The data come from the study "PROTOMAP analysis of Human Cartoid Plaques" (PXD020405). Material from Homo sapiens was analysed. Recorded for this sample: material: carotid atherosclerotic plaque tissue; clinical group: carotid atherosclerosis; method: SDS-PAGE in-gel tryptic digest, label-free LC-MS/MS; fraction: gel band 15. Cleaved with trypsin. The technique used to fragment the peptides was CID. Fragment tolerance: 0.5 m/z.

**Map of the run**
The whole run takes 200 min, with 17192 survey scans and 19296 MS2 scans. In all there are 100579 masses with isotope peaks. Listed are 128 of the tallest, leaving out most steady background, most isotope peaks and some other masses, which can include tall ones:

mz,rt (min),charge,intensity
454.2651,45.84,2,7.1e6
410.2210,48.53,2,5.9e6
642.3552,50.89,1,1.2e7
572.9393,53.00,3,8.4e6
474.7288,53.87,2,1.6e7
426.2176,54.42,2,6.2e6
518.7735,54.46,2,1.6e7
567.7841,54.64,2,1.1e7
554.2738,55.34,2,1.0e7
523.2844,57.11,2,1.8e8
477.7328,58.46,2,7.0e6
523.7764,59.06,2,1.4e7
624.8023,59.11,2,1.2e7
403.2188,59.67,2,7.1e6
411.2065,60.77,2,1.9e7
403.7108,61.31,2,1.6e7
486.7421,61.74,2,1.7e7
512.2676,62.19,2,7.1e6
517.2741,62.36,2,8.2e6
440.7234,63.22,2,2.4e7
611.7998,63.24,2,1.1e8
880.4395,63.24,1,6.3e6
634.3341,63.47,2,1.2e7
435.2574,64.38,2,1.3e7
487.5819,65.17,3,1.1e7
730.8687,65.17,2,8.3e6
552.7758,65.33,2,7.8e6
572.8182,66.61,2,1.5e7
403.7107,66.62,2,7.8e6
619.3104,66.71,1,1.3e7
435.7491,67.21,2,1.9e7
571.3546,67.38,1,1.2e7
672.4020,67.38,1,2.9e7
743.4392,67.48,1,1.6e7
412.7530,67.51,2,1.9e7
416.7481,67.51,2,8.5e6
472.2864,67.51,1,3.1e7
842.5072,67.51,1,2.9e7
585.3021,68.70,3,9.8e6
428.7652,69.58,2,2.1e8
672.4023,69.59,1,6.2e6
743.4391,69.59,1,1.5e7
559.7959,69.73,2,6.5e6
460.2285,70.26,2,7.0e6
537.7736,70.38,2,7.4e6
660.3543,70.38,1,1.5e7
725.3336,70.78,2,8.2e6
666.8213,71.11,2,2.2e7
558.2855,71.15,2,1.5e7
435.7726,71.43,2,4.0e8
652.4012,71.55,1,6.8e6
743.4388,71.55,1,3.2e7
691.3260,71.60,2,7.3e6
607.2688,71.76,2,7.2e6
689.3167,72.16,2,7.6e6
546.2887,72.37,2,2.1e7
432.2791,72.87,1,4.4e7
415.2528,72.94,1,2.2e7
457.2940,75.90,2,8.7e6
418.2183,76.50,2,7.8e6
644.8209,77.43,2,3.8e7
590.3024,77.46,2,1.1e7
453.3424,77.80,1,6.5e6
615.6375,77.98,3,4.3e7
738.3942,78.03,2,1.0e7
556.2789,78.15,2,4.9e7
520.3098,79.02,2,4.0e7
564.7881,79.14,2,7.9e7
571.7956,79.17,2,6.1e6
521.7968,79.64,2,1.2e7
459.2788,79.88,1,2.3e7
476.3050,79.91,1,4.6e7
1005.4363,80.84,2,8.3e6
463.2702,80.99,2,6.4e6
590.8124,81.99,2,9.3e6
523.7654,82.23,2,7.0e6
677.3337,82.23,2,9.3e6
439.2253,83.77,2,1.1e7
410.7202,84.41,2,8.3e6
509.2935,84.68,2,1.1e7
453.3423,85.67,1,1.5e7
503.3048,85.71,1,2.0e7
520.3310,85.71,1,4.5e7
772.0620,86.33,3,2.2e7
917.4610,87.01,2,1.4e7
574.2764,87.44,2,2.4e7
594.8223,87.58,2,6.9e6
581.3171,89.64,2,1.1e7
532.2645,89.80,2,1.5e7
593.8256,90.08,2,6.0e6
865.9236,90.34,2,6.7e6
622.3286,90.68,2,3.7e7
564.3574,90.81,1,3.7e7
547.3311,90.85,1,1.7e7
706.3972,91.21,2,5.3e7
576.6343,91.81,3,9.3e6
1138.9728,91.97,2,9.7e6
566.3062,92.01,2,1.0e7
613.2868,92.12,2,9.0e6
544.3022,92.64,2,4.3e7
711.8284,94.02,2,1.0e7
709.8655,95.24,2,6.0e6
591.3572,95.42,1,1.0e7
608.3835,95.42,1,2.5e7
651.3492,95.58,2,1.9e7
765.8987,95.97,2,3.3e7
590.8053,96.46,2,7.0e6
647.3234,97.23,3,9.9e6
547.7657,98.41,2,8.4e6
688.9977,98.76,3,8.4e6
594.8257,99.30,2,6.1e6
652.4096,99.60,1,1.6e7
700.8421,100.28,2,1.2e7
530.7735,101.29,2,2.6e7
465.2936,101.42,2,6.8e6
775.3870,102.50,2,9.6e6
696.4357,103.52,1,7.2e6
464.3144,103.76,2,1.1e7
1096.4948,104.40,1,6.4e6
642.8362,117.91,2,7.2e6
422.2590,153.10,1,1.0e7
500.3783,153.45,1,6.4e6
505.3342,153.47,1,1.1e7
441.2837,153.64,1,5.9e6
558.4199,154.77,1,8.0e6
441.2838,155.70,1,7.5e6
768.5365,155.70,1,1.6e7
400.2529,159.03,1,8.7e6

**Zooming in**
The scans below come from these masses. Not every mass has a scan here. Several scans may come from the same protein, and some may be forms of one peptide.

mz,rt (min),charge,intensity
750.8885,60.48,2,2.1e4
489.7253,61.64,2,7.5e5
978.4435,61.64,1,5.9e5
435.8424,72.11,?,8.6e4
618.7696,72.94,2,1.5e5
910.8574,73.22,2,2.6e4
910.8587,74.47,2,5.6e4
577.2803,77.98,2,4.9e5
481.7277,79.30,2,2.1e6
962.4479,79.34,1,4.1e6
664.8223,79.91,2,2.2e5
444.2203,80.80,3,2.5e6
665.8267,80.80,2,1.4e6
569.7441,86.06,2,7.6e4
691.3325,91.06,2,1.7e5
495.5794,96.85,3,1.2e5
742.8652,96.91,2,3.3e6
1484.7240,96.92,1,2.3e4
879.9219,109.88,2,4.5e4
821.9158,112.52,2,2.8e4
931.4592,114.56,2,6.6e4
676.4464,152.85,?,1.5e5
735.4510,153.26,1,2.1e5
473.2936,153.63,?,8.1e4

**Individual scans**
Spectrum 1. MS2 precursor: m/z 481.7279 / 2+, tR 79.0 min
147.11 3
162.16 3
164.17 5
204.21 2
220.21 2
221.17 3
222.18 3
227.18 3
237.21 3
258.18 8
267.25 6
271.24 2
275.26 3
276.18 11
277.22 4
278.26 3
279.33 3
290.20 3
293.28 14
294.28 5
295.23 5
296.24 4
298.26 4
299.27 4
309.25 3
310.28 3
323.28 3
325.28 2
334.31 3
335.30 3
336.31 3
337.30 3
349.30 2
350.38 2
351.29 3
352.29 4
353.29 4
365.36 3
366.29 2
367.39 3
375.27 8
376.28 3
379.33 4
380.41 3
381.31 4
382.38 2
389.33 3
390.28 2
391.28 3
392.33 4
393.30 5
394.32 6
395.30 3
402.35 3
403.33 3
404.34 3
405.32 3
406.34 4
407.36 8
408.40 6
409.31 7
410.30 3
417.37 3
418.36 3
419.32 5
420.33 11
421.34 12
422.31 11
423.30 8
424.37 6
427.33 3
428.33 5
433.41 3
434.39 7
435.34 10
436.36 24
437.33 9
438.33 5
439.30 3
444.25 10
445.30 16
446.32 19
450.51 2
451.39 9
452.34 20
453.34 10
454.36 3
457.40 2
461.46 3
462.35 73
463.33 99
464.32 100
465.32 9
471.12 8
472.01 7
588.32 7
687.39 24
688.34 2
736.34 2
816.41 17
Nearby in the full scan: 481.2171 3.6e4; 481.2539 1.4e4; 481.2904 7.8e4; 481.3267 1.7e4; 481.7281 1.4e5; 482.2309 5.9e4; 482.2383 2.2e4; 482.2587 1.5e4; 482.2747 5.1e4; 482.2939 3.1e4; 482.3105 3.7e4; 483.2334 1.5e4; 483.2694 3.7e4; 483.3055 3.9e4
Fragment ions:
- y1, 147.11
- y2, 276.18
- y3, 375.27
- y6, 736.34
- b2, 227.18
- b4, 457.40
- b5, 588.32
- b6, 687.39
- b7, 816.41
- y3 M+1, 376.28
- b6 M+1, 688.34
Peptide: IIDDMVEQ 90%

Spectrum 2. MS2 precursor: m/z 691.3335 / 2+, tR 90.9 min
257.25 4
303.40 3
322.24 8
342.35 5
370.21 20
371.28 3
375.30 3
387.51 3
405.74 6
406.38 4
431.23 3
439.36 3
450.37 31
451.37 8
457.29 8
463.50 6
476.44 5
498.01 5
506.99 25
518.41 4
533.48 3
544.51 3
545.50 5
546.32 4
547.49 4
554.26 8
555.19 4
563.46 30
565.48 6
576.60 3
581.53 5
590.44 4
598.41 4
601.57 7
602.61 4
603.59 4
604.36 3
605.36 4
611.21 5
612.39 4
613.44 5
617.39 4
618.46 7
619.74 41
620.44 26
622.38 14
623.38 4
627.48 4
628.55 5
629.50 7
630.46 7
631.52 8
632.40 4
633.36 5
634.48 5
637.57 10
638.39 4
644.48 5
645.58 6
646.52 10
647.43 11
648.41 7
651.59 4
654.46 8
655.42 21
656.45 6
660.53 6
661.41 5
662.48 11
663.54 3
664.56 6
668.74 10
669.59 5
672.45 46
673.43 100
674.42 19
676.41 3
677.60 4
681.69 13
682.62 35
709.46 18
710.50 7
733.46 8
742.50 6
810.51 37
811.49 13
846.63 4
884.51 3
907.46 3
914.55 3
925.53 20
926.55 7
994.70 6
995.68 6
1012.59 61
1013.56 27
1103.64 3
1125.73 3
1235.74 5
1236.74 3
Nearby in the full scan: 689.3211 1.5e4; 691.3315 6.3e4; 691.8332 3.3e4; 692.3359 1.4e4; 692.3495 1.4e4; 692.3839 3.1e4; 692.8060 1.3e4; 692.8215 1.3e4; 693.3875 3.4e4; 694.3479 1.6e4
Fragment ions:
- y2, 303.40
- y3, 450.37
- y4, 565.48
- y5, 622.38
- y6, 709.46
- y7, 810.51
- y8, 925.53
- y9, 1012.59
- y9^2, 506.99
- y10, 1125.73
- y10^2, 563.46
- y11^2, 619.74
- b2, 257.25
- b3, 370.21
- b4, 457.29
- b6, 673.43
- b11, 1235.74
- y5-NH3, 605.36
- b4-H2O, 439.36
- b5-H2O, 554.26
- b6-H2O, 655.42
- b7-H2O, 742.50
- b9-H2O, 914.55
- a3, 342.35
- parent-H2O^2, 682.62
- b3 M+1, 371.28
- y3 M+1, 451.37
- y5 M+1, 623.38
- b6-H2O M+1, 656.45
- b6 M+1, 674.42
- y6 M+1, 710.50
- y7 M+1, 811.49
- y8 M+1, 926.55
- y9 M+1, 1013.56
- b11 M+1, 1236.74
Peptide: [Formyl]-DIISDTSGDFRK 90%

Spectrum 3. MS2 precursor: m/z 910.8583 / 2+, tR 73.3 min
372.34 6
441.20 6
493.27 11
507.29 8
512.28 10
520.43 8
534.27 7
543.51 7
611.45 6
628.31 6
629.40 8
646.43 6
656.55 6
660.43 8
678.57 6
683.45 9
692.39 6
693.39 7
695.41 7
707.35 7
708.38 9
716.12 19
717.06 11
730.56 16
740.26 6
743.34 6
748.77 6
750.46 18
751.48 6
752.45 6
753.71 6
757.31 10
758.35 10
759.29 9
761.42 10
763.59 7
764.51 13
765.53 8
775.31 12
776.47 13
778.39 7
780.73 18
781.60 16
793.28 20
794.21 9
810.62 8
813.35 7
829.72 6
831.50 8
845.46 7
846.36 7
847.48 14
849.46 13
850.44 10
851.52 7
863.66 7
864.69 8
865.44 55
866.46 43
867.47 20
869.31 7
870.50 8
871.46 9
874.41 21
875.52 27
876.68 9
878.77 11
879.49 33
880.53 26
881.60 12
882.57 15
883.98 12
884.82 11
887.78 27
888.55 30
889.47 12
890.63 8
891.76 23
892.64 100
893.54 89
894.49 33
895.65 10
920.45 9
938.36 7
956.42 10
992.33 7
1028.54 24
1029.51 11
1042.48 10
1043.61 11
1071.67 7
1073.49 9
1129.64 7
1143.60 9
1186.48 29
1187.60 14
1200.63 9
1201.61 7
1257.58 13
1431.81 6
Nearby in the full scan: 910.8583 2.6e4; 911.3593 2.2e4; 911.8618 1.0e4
Fragment ions:
- y4, 493.27
- y6, 693.39
- y7, 750.46
- y8, 865.44
- y9, 1028.54
- y10, 1129.64
- y11, 1186.48
- y12, 1257.58
- y12^2, 629.40
- y13, 1431.81
- y15^2, 846.36
- b6, 692.39
- b7, 793.28
- b8, 956.42
- y8-H2O, 847.48
- b3-H2O, 372.34
- b7-H2O, 775.31
- b8-H2O, 938.36
- y7 M+1, 751.48
- b7 M+1, 794.21
- y9 M+1, 1029.51
- y11 M+1, 1187.60
Peptide: EMEC[Propionamide]AGTYDGSIDAC[Carbamidomethyl]K 90%

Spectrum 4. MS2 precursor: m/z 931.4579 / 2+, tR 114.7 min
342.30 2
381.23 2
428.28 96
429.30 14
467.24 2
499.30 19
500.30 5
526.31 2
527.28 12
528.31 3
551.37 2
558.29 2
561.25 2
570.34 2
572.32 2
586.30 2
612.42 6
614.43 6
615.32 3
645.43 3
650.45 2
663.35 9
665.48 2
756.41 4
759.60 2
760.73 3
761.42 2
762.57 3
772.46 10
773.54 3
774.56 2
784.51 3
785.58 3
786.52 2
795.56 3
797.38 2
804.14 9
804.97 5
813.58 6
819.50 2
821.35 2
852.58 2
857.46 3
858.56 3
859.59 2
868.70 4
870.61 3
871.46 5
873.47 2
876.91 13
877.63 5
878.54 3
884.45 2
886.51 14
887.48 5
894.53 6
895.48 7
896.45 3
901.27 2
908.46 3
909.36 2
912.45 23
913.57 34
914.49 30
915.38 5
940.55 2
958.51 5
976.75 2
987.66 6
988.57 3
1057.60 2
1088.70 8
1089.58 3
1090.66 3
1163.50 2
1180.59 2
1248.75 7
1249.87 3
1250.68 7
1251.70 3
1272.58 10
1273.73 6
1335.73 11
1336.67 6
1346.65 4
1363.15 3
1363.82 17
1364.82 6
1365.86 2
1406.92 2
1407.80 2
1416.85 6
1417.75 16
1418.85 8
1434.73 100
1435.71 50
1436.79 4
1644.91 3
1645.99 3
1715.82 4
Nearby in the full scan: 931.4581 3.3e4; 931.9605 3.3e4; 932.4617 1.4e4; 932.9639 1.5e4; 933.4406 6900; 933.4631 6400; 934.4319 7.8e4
Fragment ions:
- y4, 428.28
- y6, 612.42
- y7, 772.46
- y8, 886.51
- y9, 987.66
- y10, 1088.70
- y11, 1248.75
- y12, 1335.73
- b3, 342.30
- b5, 527.28
- b6, 614.43
- b11, 1250.68
- b12, 1363.82
- b13, 1434.73
- b15, 1644.91
- b16, 1715.82
- b7-H2O, 756.41
- b8-H2O, 857.46
- b9-H2O, 958.51
- b12-NH3, 1346.65
- b13-H2O, 1416.85
- b13-NH3, 1417.75
- y5 or a5, 499.30
- y4 M+1, 429.30
- b5 M+1, 528.31
- b6 M+1, 615.32
- y7 M+1, 773.54
- y8 M+1, 887.48
- y9 M+1, 988.57
- y10 M+1, 1089.58
- y11 M+1, 1249.87
- b11 M+1, 1251.70
- y12 M+1, 1336.67
- b12 M+1, 1364.82
- b13-NH3 M+1, 1418.85
- b13 M+1, 1435.71
- b15 M+1, 1645.99
Peptide: [Formyl]-IISNASC[Carbamidomethyl]TTNC[Carbamidomethyl]LAPLAK 90%

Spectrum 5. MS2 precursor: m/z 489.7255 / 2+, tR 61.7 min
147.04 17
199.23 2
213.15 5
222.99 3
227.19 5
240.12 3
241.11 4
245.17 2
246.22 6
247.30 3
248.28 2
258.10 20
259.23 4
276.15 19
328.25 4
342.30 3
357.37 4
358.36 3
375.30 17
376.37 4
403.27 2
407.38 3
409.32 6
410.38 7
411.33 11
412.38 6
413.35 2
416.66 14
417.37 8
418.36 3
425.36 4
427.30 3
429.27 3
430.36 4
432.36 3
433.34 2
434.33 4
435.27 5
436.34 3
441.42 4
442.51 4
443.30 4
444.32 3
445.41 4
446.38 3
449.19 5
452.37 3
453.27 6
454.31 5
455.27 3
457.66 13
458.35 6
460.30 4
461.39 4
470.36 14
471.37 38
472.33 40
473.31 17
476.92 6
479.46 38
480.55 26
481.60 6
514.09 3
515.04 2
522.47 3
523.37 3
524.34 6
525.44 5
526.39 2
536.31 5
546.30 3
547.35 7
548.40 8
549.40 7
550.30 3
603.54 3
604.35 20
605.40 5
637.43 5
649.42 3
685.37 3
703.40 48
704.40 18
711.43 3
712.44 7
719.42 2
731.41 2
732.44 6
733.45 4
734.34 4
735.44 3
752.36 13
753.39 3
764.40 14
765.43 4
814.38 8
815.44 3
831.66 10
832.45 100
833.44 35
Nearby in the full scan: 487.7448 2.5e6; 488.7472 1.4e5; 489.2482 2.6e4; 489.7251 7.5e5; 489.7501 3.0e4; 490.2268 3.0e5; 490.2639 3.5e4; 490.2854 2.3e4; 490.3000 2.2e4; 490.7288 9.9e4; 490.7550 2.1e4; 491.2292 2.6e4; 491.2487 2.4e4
Against scan 1, the neutral mass is about 16.00 Da heavier. The peaks in common include scan 1's b2, y1, y2 and y3. Moved by the same mass: that scan's b5 to 604.35, b6 to 703.40, b7 to 832.45, y6 to 752.36.
Fragment ions:
- y1, 147.04
- y2, 276.15
- y3, 375.30
- y6, 752.36
- b2, 227.19
- b3, 342.30
- b5, 604.35
- b6, 703.40
- b7, 832.45
- y2-H2O, 258.10
- b6-H2O, 685.37
- a2, 199.23
- y3 M+1, 376.37
- b5 M+1, 605.40
- b6 M+1, 704.40
- y6 M+1, 753.39
- b7 M+1, 833.44
Peptide: IIDDM[Oxidation]VEQ 99%

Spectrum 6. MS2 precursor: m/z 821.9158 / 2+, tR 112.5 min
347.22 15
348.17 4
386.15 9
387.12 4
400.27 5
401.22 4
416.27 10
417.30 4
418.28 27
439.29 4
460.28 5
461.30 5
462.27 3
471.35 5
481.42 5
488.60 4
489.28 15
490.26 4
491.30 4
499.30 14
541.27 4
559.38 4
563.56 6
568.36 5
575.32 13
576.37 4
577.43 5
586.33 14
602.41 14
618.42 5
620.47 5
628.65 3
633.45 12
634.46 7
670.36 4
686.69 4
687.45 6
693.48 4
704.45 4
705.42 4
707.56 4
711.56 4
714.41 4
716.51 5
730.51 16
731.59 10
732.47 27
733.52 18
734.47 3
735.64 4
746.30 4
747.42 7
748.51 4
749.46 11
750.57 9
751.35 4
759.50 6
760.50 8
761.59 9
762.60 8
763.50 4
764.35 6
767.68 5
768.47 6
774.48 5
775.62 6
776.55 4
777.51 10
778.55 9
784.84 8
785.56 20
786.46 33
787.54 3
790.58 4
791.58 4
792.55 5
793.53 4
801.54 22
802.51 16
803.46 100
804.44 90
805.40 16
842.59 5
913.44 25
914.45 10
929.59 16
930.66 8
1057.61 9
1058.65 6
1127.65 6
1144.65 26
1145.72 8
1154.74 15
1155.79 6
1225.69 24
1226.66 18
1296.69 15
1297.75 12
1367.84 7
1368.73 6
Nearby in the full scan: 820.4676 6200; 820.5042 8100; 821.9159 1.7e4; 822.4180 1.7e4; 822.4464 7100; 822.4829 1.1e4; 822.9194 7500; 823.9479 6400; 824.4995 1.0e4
Fragment ions:
- y3, 347.22
- y4, 418.28
- y5, 489.28
- y6, 602.41
- y7, 730.51
- y8, 801.54
- y9, 929.59
- y10, 1057.61
- y11, 1144.65
- b3, 386.15
- b4, 499.30
- b5, 586.33
- b6, 714.41
- b7, 842.59
- b8, 913.44
- b10, 1154.74
- b11, 1225.69
- b12, 1296.69
- b13, 1367.84
- y4-H2O, 400.27
- y11-NH3, 1127.65
- b5-H2O, 568.36
- y5 M+1, 490.26
- b8 M+1, 914.45
- y9 M+1, 930.66
- y10 M+1, 1058.65
- y11 M+1, 1145.72
- b10 M+1, 1155.79
- b11 M+1, 1226.66
- b12 M+1, 1297.75
- b13 M+1, 1368.73
Peptide: [Formyl]-IEDLSQQAQLAAAEK 90%

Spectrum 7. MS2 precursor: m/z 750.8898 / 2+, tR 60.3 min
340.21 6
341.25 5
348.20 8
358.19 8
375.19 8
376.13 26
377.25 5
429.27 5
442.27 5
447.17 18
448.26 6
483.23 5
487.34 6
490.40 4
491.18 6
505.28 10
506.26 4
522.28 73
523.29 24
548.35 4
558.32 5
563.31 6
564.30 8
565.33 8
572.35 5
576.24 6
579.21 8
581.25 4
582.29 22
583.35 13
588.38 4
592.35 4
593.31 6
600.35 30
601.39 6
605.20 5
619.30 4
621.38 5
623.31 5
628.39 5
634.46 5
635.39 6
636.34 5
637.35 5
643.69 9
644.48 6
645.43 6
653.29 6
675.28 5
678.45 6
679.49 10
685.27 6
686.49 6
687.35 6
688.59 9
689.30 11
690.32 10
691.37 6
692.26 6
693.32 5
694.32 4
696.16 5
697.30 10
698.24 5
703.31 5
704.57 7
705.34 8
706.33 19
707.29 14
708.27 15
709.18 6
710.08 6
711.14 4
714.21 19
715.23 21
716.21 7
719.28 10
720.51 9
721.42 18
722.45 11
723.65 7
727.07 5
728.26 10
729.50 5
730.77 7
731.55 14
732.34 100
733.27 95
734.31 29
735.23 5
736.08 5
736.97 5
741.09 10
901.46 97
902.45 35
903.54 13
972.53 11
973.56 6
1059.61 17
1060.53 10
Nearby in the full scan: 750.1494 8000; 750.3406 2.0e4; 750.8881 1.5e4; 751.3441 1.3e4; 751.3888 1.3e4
Fragment ions:
- y5, 579.21
- y6, 636.34
- y9, 901.46
- y10, 972.53
- y11, 1059.61
- b4, 442.27
- b6, 600.35
- b7, 697.30
- y6-NH3, 619.30
- y7-H2O, 689.30
- b6-H2O, 582.29
- b7-H2O, 679.49
- a6, 572.35
- b6 M+1, 601.39
- b7 M+1, 698.24
- y9 M+1, 902.45
- y10 M+1, 973.56
- y11 M+1, 1060.53
Peptide: ITQVSAPPAGSM[Oxidation]TPK 99%

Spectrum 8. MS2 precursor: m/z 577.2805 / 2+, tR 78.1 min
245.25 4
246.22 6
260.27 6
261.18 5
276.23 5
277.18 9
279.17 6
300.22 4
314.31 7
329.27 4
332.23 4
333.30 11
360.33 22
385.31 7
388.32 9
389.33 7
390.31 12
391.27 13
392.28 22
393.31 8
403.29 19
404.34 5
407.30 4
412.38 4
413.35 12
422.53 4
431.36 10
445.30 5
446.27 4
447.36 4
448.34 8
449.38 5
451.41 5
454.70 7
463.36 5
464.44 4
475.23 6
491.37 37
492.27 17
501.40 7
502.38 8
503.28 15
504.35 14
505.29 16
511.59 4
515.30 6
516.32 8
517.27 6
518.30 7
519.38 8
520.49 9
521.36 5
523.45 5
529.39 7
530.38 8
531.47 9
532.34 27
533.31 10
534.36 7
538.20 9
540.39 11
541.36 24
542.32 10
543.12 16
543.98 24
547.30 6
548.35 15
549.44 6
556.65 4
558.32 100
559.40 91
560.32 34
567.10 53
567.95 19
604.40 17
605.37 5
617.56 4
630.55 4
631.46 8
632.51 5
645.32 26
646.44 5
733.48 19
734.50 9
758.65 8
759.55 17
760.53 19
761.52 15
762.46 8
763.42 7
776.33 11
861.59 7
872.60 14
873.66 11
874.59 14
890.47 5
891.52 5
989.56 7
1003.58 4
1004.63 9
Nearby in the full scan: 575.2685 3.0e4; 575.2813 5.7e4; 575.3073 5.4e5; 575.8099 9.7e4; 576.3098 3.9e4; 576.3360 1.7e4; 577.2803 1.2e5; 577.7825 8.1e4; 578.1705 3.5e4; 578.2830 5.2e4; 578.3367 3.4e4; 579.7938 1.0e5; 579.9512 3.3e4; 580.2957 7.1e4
Fragment ions:
- y2, 246.22
- y3, 360.33
- y4, 491.37
- y5, 604.40
- y6, 733.48
- y7, 861.59
- y7^2, 431.36
- b3-H2O, 403.29
- b4-H2O, 532.34
- b5-H2O, 645.32
- b6-H2O, 776.33
- b7-H2O, 890.47
- b8-H2O, 989.56
- y4 M+1, 492.27
- y5 M+1, 605.37
- y6 M+1, 734.50
Peptide: EYQELMNVK 90%

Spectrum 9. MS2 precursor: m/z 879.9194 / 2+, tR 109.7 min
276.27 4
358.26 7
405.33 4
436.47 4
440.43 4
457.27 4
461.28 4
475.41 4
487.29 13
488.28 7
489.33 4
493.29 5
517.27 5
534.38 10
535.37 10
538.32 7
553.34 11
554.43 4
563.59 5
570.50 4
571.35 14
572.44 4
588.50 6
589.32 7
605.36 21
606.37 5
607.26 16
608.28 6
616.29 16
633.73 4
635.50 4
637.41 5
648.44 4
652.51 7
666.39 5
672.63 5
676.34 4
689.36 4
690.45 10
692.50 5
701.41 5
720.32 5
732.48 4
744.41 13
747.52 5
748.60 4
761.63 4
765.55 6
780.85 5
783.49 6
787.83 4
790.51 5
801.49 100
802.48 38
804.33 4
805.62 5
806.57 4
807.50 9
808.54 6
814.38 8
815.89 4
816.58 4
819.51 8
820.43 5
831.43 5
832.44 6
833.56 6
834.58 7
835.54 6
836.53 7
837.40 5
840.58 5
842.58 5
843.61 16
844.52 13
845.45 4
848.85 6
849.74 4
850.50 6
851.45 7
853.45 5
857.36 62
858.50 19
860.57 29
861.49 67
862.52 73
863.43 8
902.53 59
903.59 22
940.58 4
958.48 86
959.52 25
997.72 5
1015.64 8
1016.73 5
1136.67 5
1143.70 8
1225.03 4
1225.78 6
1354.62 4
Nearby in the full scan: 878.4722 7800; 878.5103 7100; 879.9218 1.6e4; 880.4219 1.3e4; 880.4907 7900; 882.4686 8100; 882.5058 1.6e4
Fragment ions:
- y2, 276.27
- y3, 405.33
- y4, 534.38
- y5, 605.36
- y7, 801.49
- y8, 902.53
- y9, 1015.64
- y10, 1143.70
- b3, 358.26
- b4, 487.29
- b5, 616.29
- b6, 744.41
- b7, 857.36
- b8, 958.48
- b11, 1225.78
- b12, 1354.62
- y4-NH3, 517.27
- y7-H2O, 783.49
- b8-H2O, 940.58
- b10-H2O, 1136.67
- y5 M+1, 606.37
- y7 M+1, 802.48
- b7 M+1, 858.50
- y8 M+1, 903.59
- b8 M+1, 959.52
- y9 M+1, 1016.73
Peptide: [Formyl]-SELEEQLTPVAEETR 90%

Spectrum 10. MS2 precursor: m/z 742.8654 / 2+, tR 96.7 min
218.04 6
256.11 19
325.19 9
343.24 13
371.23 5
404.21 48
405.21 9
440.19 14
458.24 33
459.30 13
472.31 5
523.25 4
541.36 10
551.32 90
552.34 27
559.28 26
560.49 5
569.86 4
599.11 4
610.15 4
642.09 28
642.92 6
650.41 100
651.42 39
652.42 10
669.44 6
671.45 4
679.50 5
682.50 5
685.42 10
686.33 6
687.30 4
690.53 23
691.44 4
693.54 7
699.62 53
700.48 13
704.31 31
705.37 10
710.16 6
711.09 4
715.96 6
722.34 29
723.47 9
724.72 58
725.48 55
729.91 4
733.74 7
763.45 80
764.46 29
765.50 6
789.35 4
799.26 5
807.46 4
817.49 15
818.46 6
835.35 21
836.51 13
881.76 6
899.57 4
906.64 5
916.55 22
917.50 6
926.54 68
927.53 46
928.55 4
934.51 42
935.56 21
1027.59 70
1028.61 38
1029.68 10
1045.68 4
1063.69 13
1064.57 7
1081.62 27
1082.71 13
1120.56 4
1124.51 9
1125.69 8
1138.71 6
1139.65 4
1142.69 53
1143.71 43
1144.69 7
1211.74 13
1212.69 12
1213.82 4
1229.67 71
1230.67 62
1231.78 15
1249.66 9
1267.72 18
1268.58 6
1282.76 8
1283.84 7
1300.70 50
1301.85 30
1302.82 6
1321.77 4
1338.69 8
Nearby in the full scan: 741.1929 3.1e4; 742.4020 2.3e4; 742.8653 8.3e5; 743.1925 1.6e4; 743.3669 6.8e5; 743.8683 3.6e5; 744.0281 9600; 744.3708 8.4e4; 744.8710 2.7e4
Fragment ions:
- y4, 404.21
- y5, 551.32
- y6, 650.41
- y7, 763.45
- y8, 926.54
- y9, 1027.59
- y10, 1142.69
- y11, 1229.67
- y12, 1300.70
- y13^2, 699.62
- b3, 256.11
- b4, 343.24
- b5, 458.24
- b6, 559.28
- b7, 722.34
- b8, 835.35
- b9, 934.51
- b10, 1081.62
- b11, 1138.71
- b12, 1267.72
- b13, 1338.69
- y11-H2O, 1211.74
- y12-H2O, 1282.76
- y12-H2O^2, 642.09
- y13-H2O^2, 690.53
- b4-H2O, 325.19
- b5-H2O, 440.19
- b6-H2O, 541.36
- b7-H2O, 704.31
- b8-H2O, 817.49
- b9-H2O, 916.55
- b11-H2O, 1120.56
- b12-H2O, 1249.66
- a8, 807.46
- y4 M+1, 405.21
- b5 M+1, 459.30
- y5 M+1, 552.34
- y6 M+1, 651.42
- b7-H2O M+1, 705.37
- b7 M+1, 723.47
- y7 M+1, 764.46
- b8-H2O M+1, 818.46
- b8 M+1, 836.51
- b9-H2O M+1, 917.50
- y8 M+1, 927.53
- b9 M+1, 935.56
- y9 M+1, 1028.61
- b10 M+1, 1082.71
- b11 M+1, 1139.65
- y10 M+1, 1143.71
- y11-H2O M+1, 1212.69
- y11 M+1, 1230.67
- b12 M+1, 1268.58
- y12-H2O M+1, 1283.84
- y12 M+1, 1301.85
Peptide: SPASDTYIVFGEAK 99%

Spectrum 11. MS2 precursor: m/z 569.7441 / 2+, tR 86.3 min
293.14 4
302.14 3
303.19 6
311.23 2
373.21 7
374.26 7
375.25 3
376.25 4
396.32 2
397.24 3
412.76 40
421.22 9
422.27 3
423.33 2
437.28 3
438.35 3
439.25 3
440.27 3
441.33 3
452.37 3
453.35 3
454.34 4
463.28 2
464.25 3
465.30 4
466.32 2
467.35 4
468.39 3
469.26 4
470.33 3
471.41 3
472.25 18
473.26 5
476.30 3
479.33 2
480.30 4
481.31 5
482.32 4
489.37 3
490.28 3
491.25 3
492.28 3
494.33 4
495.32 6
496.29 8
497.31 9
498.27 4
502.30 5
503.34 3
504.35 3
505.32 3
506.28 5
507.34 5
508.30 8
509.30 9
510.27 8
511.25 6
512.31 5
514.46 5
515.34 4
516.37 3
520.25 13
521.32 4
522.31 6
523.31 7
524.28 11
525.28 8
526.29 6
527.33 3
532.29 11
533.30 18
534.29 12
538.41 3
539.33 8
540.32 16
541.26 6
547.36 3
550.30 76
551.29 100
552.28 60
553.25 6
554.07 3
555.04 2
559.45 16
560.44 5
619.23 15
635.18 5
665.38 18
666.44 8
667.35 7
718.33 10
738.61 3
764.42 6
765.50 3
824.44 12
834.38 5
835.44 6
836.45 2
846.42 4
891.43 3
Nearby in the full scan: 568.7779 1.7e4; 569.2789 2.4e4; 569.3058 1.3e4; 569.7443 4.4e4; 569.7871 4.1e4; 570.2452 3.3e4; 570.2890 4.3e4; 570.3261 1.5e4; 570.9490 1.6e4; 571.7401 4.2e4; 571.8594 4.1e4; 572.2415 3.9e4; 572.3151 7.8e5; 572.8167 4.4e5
Fragment ions:
- y2, 293.14
- y3, 421.22
- y4, 520.25
- b4, 472.25
- b5, 619.23
- b6, 718.33
- b7, 846.42
- y3 M+1, 422.27
- b4 M+1, 473.26
- y4 M+1, 521.32
Peptide: DQDLFVQNC[Carbamidomethyl] 35%

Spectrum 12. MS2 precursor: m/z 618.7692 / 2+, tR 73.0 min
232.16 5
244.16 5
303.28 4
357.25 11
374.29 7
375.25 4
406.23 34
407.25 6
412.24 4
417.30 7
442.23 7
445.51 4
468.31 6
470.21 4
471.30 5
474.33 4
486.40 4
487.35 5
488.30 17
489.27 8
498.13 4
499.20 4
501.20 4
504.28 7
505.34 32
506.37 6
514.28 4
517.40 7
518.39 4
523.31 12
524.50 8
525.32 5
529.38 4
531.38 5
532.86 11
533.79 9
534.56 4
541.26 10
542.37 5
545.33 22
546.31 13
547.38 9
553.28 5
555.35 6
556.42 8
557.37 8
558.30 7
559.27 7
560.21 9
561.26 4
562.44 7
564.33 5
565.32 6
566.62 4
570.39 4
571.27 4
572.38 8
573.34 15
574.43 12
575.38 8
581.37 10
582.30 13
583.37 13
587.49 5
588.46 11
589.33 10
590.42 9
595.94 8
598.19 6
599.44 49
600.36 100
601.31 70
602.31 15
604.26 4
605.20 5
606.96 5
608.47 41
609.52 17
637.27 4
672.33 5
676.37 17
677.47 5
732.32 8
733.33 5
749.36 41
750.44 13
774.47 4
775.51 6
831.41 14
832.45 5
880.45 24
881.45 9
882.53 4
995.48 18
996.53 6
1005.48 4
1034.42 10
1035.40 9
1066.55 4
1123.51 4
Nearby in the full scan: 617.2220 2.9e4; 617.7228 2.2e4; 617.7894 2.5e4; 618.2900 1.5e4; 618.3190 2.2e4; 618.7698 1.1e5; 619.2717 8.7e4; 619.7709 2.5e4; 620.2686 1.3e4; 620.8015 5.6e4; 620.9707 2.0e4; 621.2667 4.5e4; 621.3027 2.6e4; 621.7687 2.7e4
Fragment ions:
- y2, 232.16
- y3, 406.23
- y4, 505.34
- y6, 749.36
- y7, 880.45
- y8, 995.48
- y9, 1066.55
- y10, 1123.51
- b4, 357.25
- b5, 488.30
- b7, 732.32
- b8, 831.41
- b9, 1005.48
- y4-H2O, 487.35
- b5-H2O, 470.21
- y3 M+1, 407.25
- y4 M+1, 506.37
- b7 M+1, 733.33
- y6 M+1, 750.44
- b8 M+1, 832.45
- y7 M+1, 881.45
- y8 M+1, 996.53
Peptide: LGADMEDVC[Propionamide]GR 90%

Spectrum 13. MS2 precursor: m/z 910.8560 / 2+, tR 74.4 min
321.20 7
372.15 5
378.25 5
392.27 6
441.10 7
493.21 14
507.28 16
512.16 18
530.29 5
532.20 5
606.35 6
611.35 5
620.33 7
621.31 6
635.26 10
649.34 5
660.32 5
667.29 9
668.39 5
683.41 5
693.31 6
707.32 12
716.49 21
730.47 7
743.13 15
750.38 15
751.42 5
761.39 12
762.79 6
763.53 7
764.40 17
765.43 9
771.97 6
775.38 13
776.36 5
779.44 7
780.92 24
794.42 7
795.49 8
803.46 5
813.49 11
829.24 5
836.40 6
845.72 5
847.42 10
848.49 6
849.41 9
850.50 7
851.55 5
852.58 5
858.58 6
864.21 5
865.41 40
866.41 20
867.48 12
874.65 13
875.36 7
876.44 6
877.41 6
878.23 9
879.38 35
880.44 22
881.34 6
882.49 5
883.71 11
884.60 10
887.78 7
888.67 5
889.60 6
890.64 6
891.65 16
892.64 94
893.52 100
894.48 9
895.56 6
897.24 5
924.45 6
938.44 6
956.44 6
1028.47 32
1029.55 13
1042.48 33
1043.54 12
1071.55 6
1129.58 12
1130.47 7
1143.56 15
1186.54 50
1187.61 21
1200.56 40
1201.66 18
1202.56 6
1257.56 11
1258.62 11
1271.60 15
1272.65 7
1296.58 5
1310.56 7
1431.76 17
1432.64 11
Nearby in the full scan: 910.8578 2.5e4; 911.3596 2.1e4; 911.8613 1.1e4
Fragment ions:
- y2, 321.20
- y3, 392.27
- y4, 507.28
- y5, 620.33
- y6, 707.32
- y7, 764.40
- y8, 879.38
- y9, 1042.48
- y10, 1143.56
- y11, 1200.56
- y12, 1271.60
- y13, 1431.76
- y13^2, 716.49
- y14^2, 780.92
- b7, 779.44
- b3-H2O, 372.15
- b4-H2O, 532.20
- b6-H2O, 660.32
- b7-H2O, 761.39
- b8-H2O, 924.45
- b12-H2O, 1296.58
- y7 M+1, 765.43
- y8 M+1, 880.44
- y9 M+1, 1043.54
- y11 M+1, 1201.66
- y12 M+1, 1272.65
- y13 M+1, 1432.64
Peptide: EMEC[Carbamidomethyl]AGTYDGSIDAC[Propionamide]K 75%

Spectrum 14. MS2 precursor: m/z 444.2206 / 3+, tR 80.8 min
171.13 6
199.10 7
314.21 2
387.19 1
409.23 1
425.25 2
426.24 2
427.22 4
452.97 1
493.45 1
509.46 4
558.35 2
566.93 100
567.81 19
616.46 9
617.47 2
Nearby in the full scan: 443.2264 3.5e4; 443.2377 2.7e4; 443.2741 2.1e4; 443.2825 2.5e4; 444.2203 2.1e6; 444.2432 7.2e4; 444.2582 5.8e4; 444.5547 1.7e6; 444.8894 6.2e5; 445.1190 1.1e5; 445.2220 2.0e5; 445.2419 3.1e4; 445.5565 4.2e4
Fragment ions:
- y9^2, 509.46
- y10^2, 566.93
- y11^2, 616.46
- b2, 199.10
- b3, 314.21
- b4, 427.22
- a2, 171.13
Peptide: VVDLMAHMASKE 90%

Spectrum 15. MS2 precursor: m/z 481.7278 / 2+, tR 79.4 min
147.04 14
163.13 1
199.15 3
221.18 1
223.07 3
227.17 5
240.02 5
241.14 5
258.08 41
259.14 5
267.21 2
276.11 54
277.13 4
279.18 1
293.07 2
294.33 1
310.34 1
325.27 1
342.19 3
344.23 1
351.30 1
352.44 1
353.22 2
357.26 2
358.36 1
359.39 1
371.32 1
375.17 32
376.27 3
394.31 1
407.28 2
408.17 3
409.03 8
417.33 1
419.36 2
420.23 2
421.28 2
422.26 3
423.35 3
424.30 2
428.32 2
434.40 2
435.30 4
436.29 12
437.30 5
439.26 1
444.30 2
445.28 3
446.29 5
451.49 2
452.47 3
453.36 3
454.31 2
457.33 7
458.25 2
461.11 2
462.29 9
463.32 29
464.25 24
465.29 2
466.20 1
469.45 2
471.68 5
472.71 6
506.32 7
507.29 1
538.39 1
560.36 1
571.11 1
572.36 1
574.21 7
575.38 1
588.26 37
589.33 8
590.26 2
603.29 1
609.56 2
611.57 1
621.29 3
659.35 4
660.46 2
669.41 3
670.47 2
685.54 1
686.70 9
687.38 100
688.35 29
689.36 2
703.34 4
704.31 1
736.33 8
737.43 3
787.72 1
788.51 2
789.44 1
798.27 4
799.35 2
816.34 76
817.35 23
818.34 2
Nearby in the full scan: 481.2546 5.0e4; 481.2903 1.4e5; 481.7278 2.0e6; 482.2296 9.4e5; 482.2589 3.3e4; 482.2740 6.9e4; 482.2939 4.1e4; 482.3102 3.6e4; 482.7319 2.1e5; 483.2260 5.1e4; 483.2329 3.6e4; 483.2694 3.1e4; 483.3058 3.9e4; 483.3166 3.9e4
The same precursor as scan 1 and at about the same time. Recurring here: scan 1's b4, b5, b6, b7, y1, y2, y3 and y6.
Fragment ions:
- y1, 147.04
- y2, 276.11
- y3, 375.17
- y5, 621.29
- y6, 736.33
- b2, 227.17
- b3, 342.19
- b4, 457.33
- b5, 588.26
- b6, 687.38
- b7, 816.34
- y2-H2O, 258.08
- b6-H2O, 669.41
- b7-H2O, 798.27
- a2, 199.15
- a6, 659.35
- y3 M+1, 376.27
- b4 M+1, 458.25
- b5 M+1, 589.33
- b6-H2O M+1, 670.47
- b6 M+1, 688.35
- y6 M+1, 737.43
- b7-H2O M+1, 799.35
- b7 M+1, 817.35
Peptide: IIDDMVEQ 99%

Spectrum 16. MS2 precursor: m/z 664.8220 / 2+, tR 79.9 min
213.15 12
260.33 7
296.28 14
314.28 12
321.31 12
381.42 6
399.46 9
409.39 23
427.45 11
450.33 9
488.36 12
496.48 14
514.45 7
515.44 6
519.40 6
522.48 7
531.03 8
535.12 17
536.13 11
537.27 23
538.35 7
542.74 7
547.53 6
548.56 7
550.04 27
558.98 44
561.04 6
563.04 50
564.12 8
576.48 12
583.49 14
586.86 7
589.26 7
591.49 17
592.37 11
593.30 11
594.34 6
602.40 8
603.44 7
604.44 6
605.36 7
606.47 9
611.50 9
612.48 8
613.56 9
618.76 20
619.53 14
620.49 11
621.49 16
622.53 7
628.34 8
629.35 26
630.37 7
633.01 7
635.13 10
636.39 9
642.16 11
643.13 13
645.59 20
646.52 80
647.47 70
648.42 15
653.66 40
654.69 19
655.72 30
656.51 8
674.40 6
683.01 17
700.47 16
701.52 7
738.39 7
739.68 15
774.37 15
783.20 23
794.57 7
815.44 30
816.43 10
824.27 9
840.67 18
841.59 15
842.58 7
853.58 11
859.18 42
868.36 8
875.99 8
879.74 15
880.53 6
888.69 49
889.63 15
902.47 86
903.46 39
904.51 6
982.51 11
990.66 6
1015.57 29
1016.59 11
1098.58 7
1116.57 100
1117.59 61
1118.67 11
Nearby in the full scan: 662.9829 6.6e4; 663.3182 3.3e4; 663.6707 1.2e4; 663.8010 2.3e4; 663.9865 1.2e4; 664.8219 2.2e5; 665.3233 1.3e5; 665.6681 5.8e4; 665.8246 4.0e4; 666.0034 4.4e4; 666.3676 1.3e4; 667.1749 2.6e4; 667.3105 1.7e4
Fragment ions:
- y2, 321.31
- y3, 450.33
- y4, 537.27
- y5, 700.47
- y6, 815.44
- y7, 902.47
- y8, 1015.57
- y9, 1116.57
- y9^2, 558.98
- b2, 213.15
- b3, 314.28
- b4, 427.45
- b5, 514.45
- b6, 629.35
- y4-H2O, 519.40
- y9-H2O, 1098.58
- b3-H2O, 296.28
- b4-H2O, 409.39
- b5-H2O, 496.48
- b6-H2O, 611.50
- b9-H2O, 990.66
- a4 or y6-H2O^2, 399.46
- parent-H2O^2, 655.72
- y4 M+1, 538.35
- b6 M+1, 630.37
- y5 M+1, 701.52
- y6 M+1, 816.43
- y7 M+1, 903.46
- y8 M+1, 1016.59
- y9 M+1, 1117.59
Peptide: VITISDYSEC[Propionamide]K 75%

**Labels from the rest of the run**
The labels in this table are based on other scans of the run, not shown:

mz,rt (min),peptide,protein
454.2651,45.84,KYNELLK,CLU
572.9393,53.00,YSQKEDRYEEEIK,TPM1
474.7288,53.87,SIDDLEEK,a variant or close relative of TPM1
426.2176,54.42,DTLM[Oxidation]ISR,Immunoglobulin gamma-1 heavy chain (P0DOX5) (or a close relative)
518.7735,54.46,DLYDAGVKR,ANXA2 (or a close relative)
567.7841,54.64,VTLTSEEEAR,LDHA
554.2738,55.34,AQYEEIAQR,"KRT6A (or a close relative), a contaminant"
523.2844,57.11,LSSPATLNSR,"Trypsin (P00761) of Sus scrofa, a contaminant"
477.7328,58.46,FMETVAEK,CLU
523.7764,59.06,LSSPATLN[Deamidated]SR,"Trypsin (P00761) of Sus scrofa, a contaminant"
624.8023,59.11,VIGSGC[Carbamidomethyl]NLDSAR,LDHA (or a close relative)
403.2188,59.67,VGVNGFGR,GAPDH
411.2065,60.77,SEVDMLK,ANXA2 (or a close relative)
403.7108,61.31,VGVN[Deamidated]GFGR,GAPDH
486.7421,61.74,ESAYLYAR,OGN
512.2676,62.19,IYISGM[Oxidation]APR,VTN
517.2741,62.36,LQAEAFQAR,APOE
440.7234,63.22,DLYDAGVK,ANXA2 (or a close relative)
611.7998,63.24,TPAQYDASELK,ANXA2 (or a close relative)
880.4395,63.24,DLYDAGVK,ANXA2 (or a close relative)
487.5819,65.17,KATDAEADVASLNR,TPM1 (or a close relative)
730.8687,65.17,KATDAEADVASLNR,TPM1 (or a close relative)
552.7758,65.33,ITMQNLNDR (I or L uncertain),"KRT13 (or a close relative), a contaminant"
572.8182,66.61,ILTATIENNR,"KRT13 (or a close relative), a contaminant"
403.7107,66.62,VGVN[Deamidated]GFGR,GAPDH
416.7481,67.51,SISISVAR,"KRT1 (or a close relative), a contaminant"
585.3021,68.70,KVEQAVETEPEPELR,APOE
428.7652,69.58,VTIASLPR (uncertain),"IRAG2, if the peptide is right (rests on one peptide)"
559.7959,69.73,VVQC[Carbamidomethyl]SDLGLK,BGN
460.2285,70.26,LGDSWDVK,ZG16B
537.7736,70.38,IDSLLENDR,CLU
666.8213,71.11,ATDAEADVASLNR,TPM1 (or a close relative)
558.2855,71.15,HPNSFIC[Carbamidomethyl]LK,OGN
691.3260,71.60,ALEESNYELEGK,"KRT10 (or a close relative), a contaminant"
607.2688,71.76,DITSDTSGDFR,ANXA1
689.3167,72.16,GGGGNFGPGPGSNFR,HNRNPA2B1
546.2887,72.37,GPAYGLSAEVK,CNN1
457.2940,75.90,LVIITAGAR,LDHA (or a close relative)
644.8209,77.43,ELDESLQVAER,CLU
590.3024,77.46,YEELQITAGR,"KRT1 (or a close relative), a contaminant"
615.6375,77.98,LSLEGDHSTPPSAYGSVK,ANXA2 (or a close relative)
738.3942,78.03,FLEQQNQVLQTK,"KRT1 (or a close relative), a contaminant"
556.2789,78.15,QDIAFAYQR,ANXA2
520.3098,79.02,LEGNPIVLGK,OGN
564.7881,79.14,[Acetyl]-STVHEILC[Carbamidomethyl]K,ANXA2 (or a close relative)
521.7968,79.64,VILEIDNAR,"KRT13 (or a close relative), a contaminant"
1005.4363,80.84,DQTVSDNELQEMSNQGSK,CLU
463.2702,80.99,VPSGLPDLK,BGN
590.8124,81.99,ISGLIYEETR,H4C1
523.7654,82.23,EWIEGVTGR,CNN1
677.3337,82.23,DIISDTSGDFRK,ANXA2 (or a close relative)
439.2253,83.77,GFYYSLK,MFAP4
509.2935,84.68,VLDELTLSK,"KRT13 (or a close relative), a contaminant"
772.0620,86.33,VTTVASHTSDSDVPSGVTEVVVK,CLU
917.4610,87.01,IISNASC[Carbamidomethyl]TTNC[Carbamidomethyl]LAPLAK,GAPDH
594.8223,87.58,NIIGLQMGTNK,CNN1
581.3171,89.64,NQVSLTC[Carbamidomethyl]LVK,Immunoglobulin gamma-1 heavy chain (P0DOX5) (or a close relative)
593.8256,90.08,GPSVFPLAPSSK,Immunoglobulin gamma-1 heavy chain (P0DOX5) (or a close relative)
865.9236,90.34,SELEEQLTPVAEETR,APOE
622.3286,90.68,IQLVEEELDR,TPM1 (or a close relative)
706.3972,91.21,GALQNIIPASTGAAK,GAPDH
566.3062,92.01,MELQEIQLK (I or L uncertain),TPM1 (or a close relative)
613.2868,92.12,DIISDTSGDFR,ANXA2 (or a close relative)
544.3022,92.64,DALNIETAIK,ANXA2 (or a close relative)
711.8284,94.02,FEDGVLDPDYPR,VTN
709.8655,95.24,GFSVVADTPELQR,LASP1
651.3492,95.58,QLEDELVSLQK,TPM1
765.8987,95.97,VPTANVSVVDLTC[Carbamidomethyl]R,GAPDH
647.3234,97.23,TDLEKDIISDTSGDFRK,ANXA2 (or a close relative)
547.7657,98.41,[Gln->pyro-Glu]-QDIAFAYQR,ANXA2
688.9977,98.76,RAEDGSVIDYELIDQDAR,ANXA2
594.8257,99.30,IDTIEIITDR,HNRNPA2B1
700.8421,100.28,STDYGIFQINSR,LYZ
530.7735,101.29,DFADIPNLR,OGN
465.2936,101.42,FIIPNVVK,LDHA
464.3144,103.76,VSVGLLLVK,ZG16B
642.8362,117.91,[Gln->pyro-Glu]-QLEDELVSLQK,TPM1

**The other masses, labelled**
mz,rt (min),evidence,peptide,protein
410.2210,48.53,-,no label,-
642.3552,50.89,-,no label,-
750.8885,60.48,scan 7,ITQVSAPPAGSM[Oxidation]TPK,GULP1
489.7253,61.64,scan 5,IIDDM[Oxidation]VEQ,MUC7
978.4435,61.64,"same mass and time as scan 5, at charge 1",IIDDM[Oxidation]VEQ,MUC7
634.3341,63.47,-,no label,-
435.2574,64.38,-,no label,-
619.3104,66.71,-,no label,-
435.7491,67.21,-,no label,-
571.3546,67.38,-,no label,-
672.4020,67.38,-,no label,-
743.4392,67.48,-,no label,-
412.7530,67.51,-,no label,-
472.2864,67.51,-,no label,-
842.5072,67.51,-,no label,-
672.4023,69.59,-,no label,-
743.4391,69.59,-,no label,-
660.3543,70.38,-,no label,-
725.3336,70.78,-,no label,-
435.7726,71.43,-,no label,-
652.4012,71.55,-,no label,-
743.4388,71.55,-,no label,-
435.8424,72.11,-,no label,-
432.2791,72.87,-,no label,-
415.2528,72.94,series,"probably an ethoxylated polymer, one of a series 44.026 Da apart in neutral mass",-
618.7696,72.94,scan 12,LGADMEDVC[Propionamide]GR,APOE
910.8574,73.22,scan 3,EMEC[Propionamide]AGTYDGSIDAC[Carbamidomethyl]K,CFI
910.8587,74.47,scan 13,EMEC[Carbamidomethyl]AGTYDGSIDAC[Propionamide]K (uncertain),"CFI, if the peptide is right"
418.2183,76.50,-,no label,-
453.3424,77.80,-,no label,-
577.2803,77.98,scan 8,EYQELMNVK,"KRT6A (or a close relative), a contaminant"
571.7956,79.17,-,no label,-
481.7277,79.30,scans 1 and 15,IIDDMVEQ,MUC7
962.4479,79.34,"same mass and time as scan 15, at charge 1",IIDDMVEQ,MUC7
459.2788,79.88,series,"probably an ethoxylated polymer, one of a series 44.026 Da apart in neutral mass",-
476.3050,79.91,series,"probably an ethoxylated polymer, one of a series 44.026 Da apart in neutral mass",-
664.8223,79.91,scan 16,VITISDYSEC[Propionamide]K (uncertain),"MNDA, if the peptide is right"
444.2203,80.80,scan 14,VVDLMAHMASKE,GAPDH
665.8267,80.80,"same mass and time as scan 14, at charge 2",VVDLMAHMASKE,GAPDH
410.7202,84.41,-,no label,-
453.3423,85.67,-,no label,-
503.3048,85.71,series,"probably an ethoxylated polymer, one of a series 44.026 Da apart in neutral mass",-
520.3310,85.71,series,"probably an ethoxylated polymer, one of a series 44.026 Da apart in neutral mass",-
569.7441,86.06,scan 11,DQDLFVQNC[Carbamidomethyl] (only a guess),"MFAP4, if the peptide is right"
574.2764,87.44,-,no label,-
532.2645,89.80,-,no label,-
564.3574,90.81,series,"probably an ethoxylated polymer, one of a series 44.026 Da apart in neutral mass",-
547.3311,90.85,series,"probably an ethoxylated polymer, one of a series 44.026 Da apart in neutral mass",-
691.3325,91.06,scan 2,[Formyl]-DIISDTSGDFRK,ANXA2 (or a close relative)
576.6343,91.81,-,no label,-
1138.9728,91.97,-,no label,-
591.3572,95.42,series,"probably an ethoxylated polymer, one of a series 44.026 Da apart in neutral mass",-
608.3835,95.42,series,"probably an ethoxylated polymer, one of a series 44.026 Da apart in neutral mass",-
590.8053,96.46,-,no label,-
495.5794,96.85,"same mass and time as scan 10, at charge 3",SPASDTYIVFGEAK,NACA
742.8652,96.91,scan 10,SPASDTYIVFGEAK,NACA
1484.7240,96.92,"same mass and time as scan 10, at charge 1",SPASDTYIVFGEAK,NACA
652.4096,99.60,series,"probably an ethoxylated polymer, one of a series 44.026 Da apart in neutral mass",-
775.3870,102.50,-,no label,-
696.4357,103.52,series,"probably an ethoxylated polymer, one of a series 44.026 Da apart in neutral mass",-
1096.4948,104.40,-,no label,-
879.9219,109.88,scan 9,[Formyl]-SELEEQLTPVAEETR,APOE
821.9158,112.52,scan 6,[Formyl]-IEDLSQQAQLAAAEK,NACA
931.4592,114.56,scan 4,[Formyl]-IISNASC[Carbamidomethyl]TTNC[Carbamidomethyl]LAPLAK,GAPDH
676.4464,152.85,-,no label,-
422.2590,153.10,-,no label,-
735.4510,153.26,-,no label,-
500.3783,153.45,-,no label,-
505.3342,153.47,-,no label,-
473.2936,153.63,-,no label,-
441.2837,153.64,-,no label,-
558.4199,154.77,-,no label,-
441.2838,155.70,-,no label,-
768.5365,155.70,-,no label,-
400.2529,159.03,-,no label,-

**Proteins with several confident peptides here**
- Scans 4 and 14: 2 peptides of Glyceraldehyde-3-phosphate dehydrogenase (GAPDH, P04406). These scans cover residues 146-162 and 324-335 of its 335 residues.
- Scans 6 and 10: 2 peptides of Nascent polypeptide-associated complex subunit alpha (NACA, Q13765). These scans cover residues 114-142 of its 215 residues.
- Scans 9 and 12: 2 peptides of Apolipoprotein E (APOE, P02649). These scans cover residues 94-108 and 122-132 of its 317 residues.